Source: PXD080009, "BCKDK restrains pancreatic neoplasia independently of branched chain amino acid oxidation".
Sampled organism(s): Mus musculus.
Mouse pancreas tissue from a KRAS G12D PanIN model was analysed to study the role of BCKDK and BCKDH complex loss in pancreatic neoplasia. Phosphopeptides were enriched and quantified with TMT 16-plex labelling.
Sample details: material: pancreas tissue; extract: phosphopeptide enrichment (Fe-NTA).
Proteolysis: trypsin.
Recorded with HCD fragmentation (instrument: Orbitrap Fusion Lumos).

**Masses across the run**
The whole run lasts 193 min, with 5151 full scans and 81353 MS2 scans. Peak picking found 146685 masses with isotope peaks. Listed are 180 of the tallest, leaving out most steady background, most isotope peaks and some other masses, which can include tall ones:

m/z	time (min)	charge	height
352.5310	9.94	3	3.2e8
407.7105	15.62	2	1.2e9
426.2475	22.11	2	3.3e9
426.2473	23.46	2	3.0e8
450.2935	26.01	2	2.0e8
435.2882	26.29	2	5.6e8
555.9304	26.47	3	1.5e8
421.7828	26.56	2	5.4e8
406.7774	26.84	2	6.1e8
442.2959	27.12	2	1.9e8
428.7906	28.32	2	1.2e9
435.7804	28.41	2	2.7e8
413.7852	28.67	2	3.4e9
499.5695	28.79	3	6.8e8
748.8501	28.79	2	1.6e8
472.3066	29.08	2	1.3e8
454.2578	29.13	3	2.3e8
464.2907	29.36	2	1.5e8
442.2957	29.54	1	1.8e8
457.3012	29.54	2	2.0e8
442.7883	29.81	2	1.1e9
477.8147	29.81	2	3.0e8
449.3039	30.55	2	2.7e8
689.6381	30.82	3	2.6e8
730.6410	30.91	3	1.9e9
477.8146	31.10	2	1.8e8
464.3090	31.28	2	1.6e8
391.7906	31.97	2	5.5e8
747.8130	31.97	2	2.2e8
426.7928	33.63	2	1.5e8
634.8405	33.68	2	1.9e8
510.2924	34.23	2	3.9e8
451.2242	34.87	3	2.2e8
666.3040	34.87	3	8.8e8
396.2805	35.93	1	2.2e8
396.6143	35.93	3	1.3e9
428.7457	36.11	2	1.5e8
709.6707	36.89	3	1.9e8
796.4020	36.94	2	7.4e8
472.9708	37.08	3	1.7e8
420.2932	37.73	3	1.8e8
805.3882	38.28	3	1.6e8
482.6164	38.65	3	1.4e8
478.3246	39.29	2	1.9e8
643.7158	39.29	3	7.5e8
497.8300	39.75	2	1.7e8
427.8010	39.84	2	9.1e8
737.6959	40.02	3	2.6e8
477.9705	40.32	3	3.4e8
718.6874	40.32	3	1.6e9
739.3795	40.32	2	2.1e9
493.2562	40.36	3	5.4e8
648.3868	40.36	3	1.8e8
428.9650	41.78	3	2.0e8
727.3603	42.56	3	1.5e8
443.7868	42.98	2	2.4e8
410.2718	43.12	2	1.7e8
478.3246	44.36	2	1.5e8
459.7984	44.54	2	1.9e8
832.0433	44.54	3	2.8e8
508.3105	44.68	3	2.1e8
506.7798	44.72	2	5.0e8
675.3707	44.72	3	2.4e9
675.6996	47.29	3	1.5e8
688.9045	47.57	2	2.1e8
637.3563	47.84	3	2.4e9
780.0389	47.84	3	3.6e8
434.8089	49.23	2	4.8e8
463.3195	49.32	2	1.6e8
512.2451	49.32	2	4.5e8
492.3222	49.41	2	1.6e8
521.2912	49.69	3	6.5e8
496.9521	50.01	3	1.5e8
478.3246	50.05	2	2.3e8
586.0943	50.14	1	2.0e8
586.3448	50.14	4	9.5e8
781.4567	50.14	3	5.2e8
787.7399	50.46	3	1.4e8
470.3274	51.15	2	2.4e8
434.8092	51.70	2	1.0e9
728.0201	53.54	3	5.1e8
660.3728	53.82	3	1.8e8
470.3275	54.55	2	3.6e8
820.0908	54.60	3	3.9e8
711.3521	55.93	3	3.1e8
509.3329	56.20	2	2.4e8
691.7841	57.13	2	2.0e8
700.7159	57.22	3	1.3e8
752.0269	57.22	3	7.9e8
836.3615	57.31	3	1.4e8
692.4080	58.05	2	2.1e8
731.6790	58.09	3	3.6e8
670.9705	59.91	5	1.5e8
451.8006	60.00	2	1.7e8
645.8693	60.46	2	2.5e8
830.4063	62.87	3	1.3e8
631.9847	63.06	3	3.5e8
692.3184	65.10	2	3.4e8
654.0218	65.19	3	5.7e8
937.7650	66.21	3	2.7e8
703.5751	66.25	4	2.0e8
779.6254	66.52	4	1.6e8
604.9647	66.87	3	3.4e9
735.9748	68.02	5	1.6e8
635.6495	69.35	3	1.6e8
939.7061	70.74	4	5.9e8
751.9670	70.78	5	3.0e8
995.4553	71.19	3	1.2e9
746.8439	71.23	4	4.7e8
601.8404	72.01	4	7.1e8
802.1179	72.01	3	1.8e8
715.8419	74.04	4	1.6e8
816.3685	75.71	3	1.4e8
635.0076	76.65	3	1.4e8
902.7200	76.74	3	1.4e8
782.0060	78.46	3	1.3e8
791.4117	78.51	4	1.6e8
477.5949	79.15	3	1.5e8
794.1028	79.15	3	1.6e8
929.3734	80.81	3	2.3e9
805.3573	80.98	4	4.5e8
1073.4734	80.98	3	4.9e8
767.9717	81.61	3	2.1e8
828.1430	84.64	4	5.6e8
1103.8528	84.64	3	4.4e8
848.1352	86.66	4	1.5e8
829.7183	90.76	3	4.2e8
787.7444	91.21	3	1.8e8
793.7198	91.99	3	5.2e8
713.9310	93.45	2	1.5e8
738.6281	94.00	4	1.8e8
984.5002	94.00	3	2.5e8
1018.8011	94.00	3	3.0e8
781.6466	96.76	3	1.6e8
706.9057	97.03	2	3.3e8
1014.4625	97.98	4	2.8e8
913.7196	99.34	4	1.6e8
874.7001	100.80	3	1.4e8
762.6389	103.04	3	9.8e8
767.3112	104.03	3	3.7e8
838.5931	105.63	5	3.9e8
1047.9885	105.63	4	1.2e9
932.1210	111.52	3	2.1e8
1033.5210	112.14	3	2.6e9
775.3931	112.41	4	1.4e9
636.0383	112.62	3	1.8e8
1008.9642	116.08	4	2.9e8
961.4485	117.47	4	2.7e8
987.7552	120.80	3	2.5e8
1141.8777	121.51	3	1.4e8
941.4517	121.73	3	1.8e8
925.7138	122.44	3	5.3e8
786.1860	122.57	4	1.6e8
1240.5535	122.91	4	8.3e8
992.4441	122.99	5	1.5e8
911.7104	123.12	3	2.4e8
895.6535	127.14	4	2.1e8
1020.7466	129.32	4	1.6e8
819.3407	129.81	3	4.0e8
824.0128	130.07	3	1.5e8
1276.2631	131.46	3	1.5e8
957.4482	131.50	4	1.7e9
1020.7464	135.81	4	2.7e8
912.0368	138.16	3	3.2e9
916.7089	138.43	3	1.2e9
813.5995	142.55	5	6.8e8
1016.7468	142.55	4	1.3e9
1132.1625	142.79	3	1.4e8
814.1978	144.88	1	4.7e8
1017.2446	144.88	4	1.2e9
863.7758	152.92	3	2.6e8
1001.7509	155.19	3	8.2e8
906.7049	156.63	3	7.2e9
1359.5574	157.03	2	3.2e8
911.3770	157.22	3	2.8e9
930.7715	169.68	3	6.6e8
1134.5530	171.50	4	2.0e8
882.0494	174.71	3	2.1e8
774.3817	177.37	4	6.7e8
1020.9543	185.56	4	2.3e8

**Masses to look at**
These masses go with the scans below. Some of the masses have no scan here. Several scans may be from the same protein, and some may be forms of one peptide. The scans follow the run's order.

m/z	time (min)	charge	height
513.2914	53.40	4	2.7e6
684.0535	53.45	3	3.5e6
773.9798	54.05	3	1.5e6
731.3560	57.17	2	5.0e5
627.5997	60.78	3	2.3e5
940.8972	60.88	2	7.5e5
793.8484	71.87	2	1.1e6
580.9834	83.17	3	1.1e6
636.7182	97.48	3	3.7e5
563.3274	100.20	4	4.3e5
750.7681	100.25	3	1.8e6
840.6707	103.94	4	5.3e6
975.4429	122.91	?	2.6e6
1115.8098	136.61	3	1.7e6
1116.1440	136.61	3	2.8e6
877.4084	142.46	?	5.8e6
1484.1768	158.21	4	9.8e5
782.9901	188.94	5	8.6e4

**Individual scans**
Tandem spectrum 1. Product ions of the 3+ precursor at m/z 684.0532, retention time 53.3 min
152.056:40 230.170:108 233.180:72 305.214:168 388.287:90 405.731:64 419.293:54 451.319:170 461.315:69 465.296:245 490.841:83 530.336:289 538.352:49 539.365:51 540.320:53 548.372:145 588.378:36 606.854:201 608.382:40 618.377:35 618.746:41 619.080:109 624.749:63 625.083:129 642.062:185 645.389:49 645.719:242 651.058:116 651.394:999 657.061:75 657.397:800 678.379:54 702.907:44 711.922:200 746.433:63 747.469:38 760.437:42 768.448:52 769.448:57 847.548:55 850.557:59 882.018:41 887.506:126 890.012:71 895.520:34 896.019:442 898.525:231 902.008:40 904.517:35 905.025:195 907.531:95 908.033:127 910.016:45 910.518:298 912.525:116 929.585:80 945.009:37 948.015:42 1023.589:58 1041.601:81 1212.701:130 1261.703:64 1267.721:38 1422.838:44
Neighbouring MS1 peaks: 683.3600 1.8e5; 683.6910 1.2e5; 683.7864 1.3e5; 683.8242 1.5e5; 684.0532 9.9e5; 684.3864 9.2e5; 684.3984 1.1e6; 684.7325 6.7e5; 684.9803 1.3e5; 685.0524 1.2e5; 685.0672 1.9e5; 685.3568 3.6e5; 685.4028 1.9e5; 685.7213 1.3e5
Ions assigned: 451.319: y1, 548.372: y2, 929.585: y5, 465.296: y5++, 1212.701: y8, 606.854: y8++, 1422.838: y10, 711.922: y10++, 461.315: b1, 1041.601: y6-NH3, 746.433: y11-H3PO4++, 530.336: b2-H3PO4, 1023.589: b7-H3PO4, 702.907: b10-H3PO4++, 651.394: precursor-H3PO4+++, 678.379: precursor-NH3+++, 305.214: cleaved tag
Candidate: [TMTpro]-RS[Phospho]PLPGEPQRPK[TMTpro] [very strong, 99%]

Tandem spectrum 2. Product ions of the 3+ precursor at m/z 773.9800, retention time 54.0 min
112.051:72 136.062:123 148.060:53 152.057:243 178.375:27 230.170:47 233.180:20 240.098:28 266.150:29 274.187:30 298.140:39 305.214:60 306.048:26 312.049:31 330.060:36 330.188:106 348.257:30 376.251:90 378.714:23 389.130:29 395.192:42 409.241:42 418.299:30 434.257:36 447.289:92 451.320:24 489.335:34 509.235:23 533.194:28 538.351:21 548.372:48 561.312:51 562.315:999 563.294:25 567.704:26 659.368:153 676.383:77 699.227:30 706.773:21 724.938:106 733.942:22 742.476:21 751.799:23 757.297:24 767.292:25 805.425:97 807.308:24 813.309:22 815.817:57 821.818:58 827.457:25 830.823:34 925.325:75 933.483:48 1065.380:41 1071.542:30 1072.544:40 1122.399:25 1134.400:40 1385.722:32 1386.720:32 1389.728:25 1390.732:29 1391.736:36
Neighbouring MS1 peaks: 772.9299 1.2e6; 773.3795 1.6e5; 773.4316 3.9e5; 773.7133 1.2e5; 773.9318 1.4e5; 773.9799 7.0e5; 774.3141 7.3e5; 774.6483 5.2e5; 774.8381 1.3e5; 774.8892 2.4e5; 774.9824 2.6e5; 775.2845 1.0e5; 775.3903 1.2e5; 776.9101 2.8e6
Ions assigned: nothing assigned
Candidate: unassigned

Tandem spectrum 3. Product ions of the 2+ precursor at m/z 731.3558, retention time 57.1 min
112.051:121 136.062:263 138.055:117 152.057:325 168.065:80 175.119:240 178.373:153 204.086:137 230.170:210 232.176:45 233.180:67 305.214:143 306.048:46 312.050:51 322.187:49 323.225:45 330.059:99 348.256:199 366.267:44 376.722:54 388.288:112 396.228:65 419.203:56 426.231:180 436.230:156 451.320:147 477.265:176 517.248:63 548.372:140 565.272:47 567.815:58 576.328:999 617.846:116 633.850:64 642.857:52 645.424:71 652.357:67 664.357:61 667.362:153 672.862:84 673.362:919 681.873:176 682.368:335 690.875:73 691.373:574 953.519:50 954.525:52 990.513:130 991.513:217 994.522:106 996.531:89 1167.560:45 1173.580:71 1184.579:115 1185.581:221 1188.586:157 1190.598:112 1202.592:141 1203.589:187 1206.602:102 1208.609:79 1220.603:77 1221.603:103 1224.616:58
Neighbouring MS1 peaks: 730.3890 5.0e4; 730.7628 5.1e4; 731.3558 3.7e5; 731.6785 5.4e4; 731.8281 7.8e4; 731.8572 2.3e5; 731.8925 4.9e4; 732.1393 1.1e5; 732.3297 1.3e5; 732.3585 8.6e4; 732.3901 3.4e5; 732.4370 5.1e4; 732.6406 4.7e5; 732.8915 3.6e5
Ions assigned: 175.119: y1, 322.187: y2, 436.230: y3, 565.272: y4, 576.328: y7++, 419.203: y3-NH3, 567.815: y7-NH3++, 617.846: y8-H3PO4++, 682.368: precursor-H3PO4++, 305.214: cleaved tag
Candidate: [Acetyl]-ST[Phospho]PGK[TMTpro]ENFR [strong, 95%]

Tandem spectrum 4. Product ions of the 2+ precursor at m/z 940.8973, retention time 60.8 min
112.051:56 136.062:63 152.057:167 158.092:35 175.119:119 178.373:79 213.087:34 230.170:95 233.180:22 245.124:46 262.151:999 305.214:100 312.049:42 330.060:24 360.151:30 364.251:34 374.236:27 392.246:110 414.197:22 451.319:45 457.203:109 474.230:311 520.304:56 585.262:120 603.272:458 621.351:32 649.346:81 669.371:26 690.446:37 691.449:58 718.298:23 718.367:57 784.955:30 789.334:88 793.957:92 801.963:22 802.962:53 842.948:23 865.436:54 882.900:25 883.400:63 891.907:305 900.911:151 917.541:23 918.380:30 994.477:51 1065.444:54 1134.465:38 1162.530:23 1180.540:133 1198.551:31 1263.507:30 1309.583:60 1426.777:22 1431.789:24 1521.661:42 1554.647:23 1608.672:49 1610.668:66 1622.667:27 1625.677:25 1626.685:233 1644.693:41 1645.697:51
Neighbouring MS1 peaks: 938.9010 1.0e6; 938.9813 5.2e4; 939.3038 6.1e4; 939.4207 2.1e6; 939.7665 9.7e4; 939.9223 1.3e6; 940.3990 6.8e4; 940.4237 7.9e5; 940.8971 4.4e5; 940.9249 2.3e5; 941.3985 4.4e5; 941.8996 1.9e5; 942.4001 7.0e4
Ions assigned: 175.119: y1, 262.151: y2, 474.230: y4, 603.272: y5, 718.298: y6, 789.334: y7, 918.380: y8, 1065.444: y9, 392.246: b1, 520.304: b2, 649.346: b3, 158.092: y1-NH3, 245.124: y2-NH3, 360.151: y3-NH3, 457.203: y4-NH3, 585.262: y5-H2O, 1134.465: y10-H3PO4, 1263.507: y11-H3PO4, 718.367: b4-H3PO4, 865.436: b5-H3PO4, 994.477: b6-H3PO4, 1180.540: b8-H3PO4, 1309.583: b9-H3PO4, 1521.661: b11-H3PO4, 364.251: a1, 621.351: a3, 891.907: precursor-H3PO4++, 213.087: int PD, 305.214: cleaved tag
Candidate: [TMTpro]-SQES[Phospho]FEADEPDSR [very strong, 99%]

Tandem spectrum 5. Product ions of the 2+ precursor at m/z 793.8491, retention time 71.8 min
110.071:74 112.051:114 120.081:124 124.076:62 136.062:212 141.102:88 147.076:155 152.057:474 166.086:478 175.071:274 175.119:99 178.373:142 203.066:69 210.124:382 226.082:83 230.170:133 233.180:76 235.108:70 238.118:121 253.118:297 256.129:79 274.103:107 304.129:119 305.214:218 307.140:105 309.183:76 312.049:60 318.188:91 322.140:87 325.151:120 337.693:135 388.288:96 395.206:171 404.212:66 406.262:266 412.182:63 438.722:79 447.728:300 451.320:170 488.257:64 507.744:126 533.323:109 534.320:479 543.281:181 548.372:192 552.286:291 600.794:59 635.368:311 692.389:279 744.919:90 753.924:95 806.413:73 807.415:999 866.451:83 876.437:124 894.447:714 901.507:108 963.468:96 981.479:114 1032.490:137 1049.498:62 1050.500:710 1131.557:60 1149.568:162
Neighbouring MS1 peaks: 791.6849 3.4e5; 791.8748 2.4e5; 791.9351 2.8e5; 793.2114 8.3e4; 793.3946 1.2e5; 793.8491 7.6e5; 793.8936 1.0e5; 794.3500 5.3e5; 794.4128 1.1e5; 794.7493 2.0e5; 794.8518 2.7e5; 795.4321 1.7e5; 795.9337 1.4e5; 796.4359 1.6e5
Ions assigned: 166.086: y1, 253.118: y2, 406.262: b1, 534.320: b2, 635.368: b3, 692.389: b4, 807.415: b5, 894.447: b6, 981.479: b7, 235.108: y2-H2O, 322.140: y3-H2O, 876.437: b6-H2O, 963.468: b7-H2O, 1050.500: b8-H3PO4, 1149.568: b9-H3PO4, 866.451: a6, 147.076: int SS-CO, 175.071: int SS, 203.066: int DS, 274.103: int TGD, 120.081: immonium F, 305.214: cleaved tag
Candidate: [TMTpro]-TQTGDSSS[Phospho]VSSF [strong, 85%]; else [TMTpro]-TQTGDSSSVS[Phospho]SF [very weak, 10%]
The peaks do not settle the modification site.

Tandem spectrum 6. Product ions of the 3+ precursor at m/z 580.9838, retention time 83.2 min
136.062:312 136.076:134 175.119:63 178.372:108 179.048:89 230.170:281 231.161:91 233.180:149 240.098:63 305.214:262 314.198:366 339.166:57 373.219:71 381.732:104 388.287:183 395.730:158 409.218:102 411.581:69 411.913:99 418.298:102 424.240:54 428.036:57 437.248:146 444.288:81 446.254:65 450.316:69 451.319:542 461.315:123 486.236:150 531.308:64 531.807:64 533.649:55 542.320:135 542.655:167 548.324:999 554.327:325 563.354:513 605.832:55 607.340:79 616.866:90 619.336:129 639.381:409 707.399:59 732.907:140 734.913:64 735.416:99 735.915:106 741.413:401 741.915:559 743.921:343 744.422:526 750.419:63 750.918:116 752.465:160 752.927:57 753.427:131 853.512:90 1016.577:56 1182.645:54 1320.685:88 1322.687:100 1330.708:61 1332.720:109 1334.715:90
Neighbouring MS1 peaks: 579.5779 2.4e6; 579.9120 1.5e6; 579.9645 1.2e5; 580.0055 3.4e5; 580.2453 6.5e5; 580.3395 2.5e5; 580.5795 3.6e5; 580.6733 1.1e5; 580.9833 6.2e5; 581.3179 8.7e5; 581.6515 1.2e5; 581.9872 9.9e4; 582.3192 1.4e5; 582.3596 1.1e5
Ions assigned: 451.319: y1, 639.381: y3, 752.465: y4, 853.512: y5, 1016.577: y6, 461.315: b1, 231.161: b1++, 1182.645: y8-H3PO4, 314.198: b3-H3PO4++, 395.730: b4-H3PO4++, 446.254: b5-H3PO4++, 486.236: b5-H2O++, 531.308: b7-H3PO4++, 548.324: precursor-H3PO4+++, 136.076: immonium Y, 305.214: cleaved tag, 531.807: b7-H3PO4++ 13C
Candidate: [TMTpro]-RPS[Phospho]YTLGMK[TMTpro] [very strong, 98%]

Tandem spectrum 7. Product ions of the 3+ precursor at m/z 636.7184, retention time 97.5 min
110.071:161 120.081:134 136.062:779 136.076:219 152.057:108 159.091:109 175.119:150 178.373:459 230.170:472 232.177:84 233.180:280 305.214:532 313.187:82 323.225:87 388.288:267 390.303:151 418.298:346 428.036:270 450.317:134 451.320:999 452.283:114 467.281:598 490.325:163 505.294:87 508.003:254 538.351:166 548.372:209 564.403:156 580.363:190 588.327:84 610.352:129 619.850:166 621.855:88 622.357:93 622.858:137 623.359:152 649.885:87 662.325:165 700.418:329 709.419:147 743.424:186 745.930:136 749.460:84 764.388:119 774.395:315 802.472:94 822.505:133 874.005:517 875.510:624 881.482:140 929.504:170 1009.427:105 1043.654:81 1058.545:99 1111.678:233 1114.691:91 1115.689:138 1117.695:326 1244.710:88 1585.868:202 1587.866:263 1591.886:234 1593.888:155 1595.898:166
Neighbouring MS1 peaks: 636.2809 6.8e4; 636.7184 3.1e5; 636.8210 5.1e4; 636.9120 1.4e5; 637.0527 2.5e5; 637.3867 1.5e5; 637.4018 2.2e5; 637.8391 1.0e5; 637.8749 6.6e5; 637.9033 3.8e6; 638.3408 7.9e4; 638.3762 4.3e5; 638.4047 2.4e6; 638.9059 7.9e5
Ions assigned: 451.320: y1, 580.363: y2, 743.424: y3, 929.504: y4, 1058.545: y5, 745.930: y6++, 418.298: b1, 490.325: b3++, 390.303: a1, 136.076: immonium Y, 159.091: immonium W, 305.214: cleaved tag
Candidate: [TMTpro]-IK[TMTpro]EWYEK[TMTpro] [very strong, 99%]

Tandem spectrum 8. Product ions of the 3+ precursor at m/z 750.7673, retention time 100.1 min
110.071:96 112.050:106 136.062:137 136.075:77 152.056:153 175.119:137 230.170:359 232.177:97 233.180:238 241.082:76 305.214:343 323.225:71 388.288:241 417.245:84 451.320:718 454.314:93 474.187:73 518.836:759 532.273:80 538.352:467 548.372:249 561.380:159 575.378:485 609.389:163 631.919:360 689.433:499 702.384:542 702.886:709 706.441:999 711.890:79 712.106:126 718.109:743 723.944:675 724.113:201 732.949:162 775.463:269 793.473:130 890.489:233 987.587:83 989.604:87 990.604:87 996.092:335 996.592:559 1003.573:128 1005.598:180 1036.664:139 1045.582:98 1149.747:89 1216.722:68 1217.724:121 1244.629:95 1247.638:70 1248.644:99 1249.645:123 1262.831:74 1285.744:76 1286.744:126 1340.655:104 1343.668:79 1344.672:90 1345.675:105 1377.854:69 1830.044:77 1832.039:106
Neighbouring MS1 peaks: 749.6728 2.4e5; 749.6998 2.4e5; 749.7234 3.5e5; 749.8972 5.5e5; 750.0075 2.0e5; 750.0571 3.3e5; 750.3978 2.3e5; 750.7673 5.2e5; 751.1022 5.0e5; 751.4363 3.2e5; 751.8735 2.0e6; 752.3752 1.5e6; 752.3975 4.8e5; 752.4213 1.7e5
Ions assigned: 451.320: y1, 538.352: y2, 609.389: y3, 706.441: y4, 1343.668: y9, 454.314: b3++, 1036.664: b4, 518.836: b4++, 1149.747: b5, 575.378: b5++, 1262.831: b6, 631.919: b6++, 1377.854: b7, 689.433: b7++, 775.463: y5-H3PO4, 890.489: y6-H3PO4, 1003.573: y7-H3PO4, 723.944: b8-H3PO4++, 718.109: precursor-H3PO4+++, 305.214: cleaved tag, 1344.672: y9 13C, 1345.675: y9 13C2
Candidate: [TMTpro]-GK[TMTpro]IEILDS[Phospho]PASK[TMTpro] [very strong, 99%]

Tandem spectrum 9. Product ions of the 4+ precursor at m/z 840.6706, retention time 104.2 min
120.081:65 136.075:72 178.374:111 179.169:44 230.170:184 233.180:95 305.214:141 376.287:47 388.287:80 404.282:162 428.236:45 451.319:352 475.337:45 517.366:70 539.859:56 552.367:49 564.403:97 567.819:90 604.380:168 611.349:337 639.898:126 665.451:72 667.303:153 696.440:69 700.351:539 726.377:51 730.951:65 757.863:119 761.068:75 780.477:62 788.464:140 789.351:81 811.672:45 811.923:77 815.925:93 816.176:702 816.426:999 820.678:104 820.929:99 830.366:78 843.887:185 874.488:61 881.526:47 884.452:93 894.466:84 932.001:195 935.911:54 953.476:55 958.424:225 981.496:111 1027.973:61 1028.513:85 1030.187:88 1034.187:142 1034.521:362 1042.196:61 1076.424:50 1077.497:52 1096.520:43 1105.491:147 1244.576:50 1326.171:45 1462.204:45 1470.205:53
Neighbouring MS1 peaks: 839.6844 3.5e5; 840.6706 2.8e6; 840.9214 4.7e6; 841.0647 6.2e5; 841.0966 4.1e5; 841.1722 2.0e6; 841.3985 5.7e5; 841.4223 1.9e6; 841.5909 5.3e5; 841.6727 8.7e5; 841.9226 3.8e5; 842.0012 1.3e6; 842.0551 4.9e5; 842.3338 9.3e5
Ions assigned: 451.319: y1, 611.349: y2, 726.377: y3, 894.466: y5, 981.496: y6, 1096.520: y7, 700.351: y9++, 757.863: y10++, 843.887: y12++, 404.282: b1, 517.366: b2, 475.337: b3++, 539.859: b4++, 604.380: b5++, 639.898: b6++, 696.440: b7++, 935.911: y14-H3PO4++, 1027.973: y16-H3PO4++, 730.951: b8-H3PO4++, 788.464: b9-H3PO4++, 874.488: b11-H3PO4++, 932.001: b12-H3PO4++, 1326.171: b19-H3PO4++, 376.287: a1, 816.176: precursor-H3PO4++++, 120.081: immonium F, 305.214: cleaved tag, 816.426: precursor-H3PO4++++ 13C
Candidate: [TMTpro]-VLK[TMTpro]EEALS[Phospho]DGDDFRDSPADC[Carbamidomethyl]K[TMTpro] [very strong, 99%]

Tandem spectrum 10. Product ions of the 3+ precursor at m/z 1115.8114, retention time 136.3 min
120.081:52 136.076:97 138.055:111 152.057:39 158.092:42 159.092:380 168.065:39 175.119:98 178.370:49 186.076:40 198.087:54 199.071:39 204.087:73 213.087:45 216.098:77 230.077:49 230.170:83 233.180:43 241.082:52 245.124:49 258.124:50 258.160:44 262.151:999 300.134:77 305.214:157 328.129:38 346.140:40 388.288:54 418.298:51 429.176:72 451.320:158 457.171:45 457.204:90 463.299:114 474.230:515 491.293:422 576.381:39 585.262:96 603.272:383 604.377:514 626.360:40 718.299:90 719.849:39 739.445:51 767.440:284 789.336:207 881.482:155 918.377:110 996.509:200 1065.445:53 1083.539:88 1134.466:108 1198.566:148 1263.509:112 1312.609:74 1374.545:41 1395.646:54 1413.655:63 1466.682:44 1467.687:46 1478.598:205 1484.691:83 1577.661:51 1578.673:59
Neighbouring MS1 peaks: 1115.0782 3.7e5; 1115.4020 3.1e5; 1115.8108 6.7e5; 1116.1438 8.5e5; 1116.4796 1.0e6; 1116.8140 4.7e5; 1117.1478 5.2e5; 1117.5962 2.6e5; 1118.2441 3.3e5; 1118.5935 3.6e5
Against scan 4, this peptide measures about 1464.63 Da heavier. Recurring here: scan 4's y1, y2, y4, y5, y6, y7, y8 and y9.
Ions assigned: 175.119: y1, 262.151: y2, 474.230: y4, 603.272: y5, 718.299: y6, 789.336: y7, 918.377: y8, 1065.445: y9, 491.293: b1, 604.377: b2, 767.440: b3, 881.482: b4, 996.509: b5, 1083.539: b6, 1198.566: b7, 1312.609: b9, 1413.655: b10, 1484.691: b11, 158.092: y1-NH3, 245.124: y2-NH3, 457.204: y4-NH3, 585.262: y5-H2O, 1134.466: y10-H3PO4, 1263.509: y11-H3PO4, 1478.598: y13-H3PO4, 1577.661: y14-H3PO4, 1395.646: b10-H2O, 1466.682: b11-H2O, 463.299: a1, 576.381: a2, 739.445: a3, 198.087: int SQ-H2O, 213.087: int PD, 216.098: int SQ, 230.077: int ND, 258.124: int AW, 120.081: immonium F, 136.076: immonium Y, 159.092: immonium W, 305.214: cleaved tag, 1467.687: b11-H2O 13C, 1578.673: y14-H3PO4 13C
Candidate: [TMTpro]-WIYNDSDGGTAWVSQES[Phospho]FEADEPDSR [very strong, 98%]

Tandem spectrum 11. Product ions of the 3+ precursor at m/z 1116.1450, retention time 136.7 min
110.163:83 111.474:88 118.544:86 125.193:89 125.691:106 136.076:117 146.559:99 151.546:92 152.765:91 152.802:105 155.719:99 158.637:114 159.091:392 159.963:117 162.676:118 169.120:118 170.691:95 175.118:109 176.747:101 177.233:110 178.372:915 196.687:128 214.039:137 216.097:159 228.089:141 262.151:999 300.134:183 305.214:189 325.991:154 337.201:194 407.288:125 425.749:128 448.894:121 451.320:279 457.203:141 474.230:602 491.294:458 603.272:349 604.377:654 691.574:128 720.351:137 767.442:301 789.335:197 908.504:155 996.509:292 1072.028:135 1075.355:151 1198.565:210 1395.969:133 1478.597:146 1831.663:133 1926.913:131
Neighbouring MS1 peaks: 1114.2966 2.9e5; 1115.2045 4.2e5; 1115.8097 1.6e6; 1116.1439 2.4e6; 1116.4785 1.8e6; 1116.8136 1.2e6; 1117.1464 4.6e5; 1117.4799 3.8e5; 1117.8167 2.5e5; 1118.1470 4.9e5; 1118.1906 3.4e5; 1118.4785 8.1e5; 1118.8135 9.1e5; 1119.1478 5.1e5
Ions assigned: 175.118: y1, 262.151: y2, 474.230: y4, 603.272: y5, 789.335: y7, 491.294: b1, 604.377: b2, 767.442: b3, 996.509: b5, 1198.565: b7, 457.203: y4-NH3, 1478.597: y13-H3PO4, 216.097: int SQ, 136.076: immonium Y, 159.091: immonium W, 305.214: cleaved tag
Candidate: [TMTpro]-WIYNDSDGGTAWVSQES[Phospho]FEADEPDSR with an M+1 precursor [moderate, 65%]; else [TMTpro]-WIYNDSDGGTAWVS[Phospho]QESFEADEPDSR with an M+1 precursor [very weak, 20%]
The peaks do not settle the modification site.

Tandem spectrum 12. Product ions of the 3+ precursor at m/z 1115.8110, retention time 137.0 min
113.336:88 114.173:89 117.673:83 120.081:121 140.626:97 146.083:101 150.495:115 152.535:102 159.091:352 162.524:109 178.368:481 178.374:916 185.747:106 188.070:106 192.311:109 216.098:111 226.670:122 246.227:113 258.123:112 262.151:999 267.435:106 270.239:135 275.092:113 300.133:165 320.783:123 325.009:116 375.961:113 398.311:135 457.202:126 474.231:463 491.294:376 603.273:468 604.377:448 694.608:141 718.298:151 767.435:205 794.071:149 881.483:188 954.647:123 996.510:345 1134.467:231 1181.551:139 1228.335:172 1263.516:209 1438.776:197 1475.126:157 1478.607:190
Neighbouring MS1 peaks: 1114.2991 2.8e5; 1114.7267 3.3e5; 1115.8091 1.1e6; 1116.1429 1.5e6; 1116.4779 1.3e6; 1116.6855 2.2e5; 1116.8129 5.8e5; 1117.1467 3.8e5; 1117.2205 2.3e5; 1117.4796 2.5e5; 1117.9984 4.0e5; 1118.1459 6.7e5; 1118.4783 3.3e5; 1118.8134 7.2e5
Same precursor as scan 10. The peaks in common include that scan's b2, b3, b4, b5, y2, y4, y5 and y6.
Ions assigned: 262.151: y2, 474.231: y4, 603.273: y5, 718.298: y6, 491.294: b1, 604.377: b2, 767.435: b3, 881.483: b4, 996.510: b5, 457.202: y4-NH3, 1134.467: y10-H3PO4, 1263.516: y11-H3PO4, 1478.607: y13-H3PO4, 1181.551: b7-NH3, 216.098: int SQ, 258.123: int AW, 120.081: immonium F, 159.091: immonium W
Candidate: [TMTpro]-WIYNDSDGGTAWVSQES[Phospho]FEADEPDSR [strong, 90%]

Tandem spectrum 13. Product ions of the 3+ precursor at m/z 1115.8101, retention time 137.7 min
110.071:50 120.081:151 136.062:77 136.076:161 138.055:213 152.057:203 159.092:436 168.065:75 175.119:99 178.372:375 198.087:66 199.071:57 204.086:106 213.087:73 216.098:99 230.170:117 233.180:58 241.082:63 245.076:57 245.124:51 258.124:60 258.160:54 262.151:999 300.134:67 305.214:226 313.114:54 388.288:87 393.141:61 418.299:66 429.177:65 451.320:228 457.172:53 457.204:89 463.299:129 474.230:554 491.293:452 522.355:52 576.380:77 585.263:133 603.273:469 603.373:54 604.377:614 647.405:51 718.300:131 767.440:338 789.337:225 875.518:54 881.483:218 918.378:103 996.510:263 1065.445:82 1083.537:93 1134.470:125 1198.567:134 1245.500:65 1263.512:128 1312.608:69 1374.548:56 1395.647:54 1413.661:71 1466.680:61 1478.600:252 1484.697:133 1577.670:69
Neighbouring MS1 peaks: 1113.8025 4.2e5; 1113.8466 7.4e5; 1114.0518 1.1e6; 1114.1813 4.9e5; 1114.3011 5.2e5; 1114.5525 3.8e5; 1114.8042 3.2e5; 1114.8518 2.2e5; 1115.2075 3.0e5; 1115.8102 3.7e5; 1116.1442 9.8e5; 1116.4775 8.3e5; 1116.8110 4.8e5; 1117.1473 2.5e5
Same precursor as scan 12. Shared peaks include scan 12's b2, b3, b4, b5, y2, y4, y5 and y6.
Ions assigned: 175.119: y1, 262.151: y2, 474.230: y4, 603.273: y5, 718.300: y6, 789.337: y7, 918.378: y8, 1065.445: y9, 491.293: b1, 604.377: b2, 767.440: b3, 881.483: b4, 996.510: b5, 1083.537: b6, 1198.567: b7, 1312.608: b9, 1413.661: b10, 1484.697: b11, 245.124: y2-NH3, 457.204: y4-NH3, 585.263: y5-H2O, 1134.470: y10-H3PO4, 1263.512: y11-H3PO4, 1478.600: y13-H3PO4, 1577.670: y14-H3PO4, 1395.647: b10-H2O, 1466.680: b11-H2O, 463.299: a1, 576.380: a2, 198.087: int SQ-H2O, 213.087: int PD, 216.098: int SQ, 245.076: int DE, 258.124: int AW, 393.141: int YND, 120.081: immonium F, 136.076: immonium Y, 159.092: immonium W, 305.214: cleaved tag
Candidate: [TMTpro]-WIYNDSDGGTAWVSQES[Phospho]FEADEPDSR [very strong, 98%]

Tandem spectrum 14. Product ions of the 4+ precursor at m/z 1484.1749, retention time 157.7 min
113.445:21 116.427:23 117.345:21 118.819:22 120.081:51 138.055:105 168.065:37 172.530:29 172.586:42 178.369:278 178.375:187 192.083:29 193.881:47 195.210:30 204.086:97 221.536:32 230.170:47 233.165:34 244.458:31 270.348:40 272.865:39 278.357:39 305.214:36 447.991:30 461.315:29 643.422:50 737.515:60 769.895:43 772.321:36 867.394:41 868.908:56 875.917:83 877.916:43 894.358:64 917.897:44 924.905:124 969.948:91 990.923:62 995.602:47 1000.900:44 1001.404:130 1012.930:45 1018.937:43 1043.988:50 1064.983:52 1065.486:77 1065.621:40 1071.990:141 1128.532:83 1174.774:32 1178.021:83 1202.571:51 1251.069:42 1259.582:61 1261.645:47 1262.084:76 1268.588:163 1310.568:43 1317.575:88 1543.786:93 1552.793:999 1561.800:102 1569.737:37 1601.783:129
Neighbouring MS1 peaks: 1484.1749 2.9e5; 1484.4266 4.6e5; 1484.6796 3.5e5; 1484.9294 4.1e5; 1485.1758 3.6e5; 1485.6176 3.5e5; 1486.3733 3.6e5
Ions assigned: nothing assigned
Candidate: not identified

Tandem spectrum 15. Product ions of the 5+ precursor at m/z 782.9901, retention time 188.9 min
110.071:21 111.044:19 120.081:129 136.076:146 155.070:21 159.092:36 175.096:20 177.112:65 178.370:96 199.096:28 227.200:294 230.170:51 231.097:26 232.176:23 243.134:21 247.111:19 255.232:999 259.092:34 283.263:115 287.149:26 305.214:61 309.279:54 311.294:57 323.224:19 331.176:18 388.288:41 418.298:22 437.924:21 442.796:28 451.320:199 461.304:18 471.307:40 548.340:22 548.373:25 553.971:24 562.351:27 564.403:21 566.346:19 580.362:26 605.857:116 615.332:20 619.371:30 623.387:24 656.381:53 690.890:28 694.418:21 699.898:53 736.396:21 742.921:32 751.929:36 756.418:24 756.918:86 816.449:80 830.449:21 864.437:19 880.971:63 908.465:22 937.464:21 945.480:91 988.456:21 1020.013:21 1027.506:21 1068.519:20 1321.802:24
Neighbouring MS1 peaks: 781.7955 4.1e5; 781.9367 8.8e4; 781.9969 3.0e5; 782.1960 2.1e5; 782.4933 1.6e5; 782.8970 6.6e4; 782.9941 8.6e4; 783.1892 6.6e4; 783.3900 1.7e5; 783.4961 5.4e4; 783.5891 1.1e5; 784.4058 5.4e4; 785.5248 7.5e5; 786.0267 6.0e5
Ions assigned: 451.320: y1, 580.362: y2, 615.332: y7++, 736.396: y9++, 442.796: b2++, 471.307: b3++, 548.340: b5++, 605.857: b6++, 656.381: b7++, 699.898: b8++, 756.918: b9++, 830.449: b10++, 945.480: b12++, 562.351: y2-H2O, 566.346: y7-H3PO4++, 751.929: y10-H3PO4++, 816.449: y11-H3PO4++, 880.971: y12-H3PO4++, 1020.013: y14-H3PO4++, 690.890: b8-H2O++, 120.081: immonium F, 136.076: immonium Y, 305.214: cleaved tag
Candidate: [TMTpro]-FK[TMTpro]GPGDTSNFDDYEEEEIRVS[Phospho]INEK[TMTpro] [very strong, 99%]

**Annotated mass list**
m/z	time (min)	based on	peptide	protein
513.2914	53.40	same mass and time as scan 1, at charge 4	[TMTpro]-RS[Phospho]PLPGEPQRPK[TMTpro]	Dffa
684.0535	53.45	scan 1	[TMTpro]-RS[Phospho]PLPGEPQRPK[TMTpro]	Dffa
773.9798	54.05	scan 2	not assigned	-
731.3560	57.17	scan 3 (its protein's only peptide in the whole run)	[Acetyl]-ST[Phospho]PGK[TMTpro]ENFR	Kpna1 (rests on one peptide)
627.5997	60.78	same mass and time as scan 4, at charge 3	[TMTpro]-SQES[Phospho]FEADEPDSR	Dffa
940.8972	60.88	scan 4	[TMTpro]-SQES[Phospho]FEADEPDSR	Dffa
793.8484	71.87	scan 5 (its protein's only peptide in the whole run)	[TMTpro]-TQTGDSSS[Phospho]VSSF (site uncertain)	Gripap1 (rests on one peptide)
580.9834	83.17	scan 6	[TMTpro]-RPS[Phospho]YTLGMK[TMTpro]	Sipa1l1
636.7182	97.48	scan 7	[TMTpro]-IK[TMTpro]EWYEK[TMTpro]	KRT10 of Homo sapiens (or a close relative), a contaminant
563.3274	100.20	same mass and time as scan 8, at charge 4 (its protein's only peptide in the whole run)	[TMTpro]-GK[TMTpro]IEILDS[Phospho]PASK[TMTpro]	Nopchap1 (rests on one peptide)
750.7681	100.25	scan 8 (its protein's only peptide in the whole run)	[TMTpro]-GK[TMTpro]IEILDS[Phospho]PASK[TMTpro]	Nopchap1 (rests on one peptide)
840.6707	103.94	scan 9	[TMTpro]-VLK[TMTpro]EEALS[Phospho]DGDDFRDSPADC[Carbamidomethyl]K[TMTpro]	Xpc
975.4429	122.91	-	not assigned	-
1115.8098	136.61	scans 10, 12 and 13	[TMTpro]-WIYNDSDGGTAWVSQES[Phospho]FEADEPDSR	Dffa
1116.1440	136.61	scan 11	[TMTpro]-WIYNDSDGGTAWVSQES[Phospho]FEADEPDSR with an M+1 precursor (site uncertain)	Dffa
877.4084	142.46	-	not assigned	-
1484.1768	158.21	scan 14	not assigned	-
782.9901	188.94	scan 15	[TMTpro]-FK[TMTpro]GPGDTSNFDDYEEEEIRVS[Phospho]INEK[TMTpro]	Prkaca

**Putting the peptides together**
- Scans 1, 4, 10, 11, 12 and 13: 3 peptides of DNA fragmentation factor subunit alpha (Dffa, O54786). These scans cover residues 94-119 and 313-324 of its 331 residues.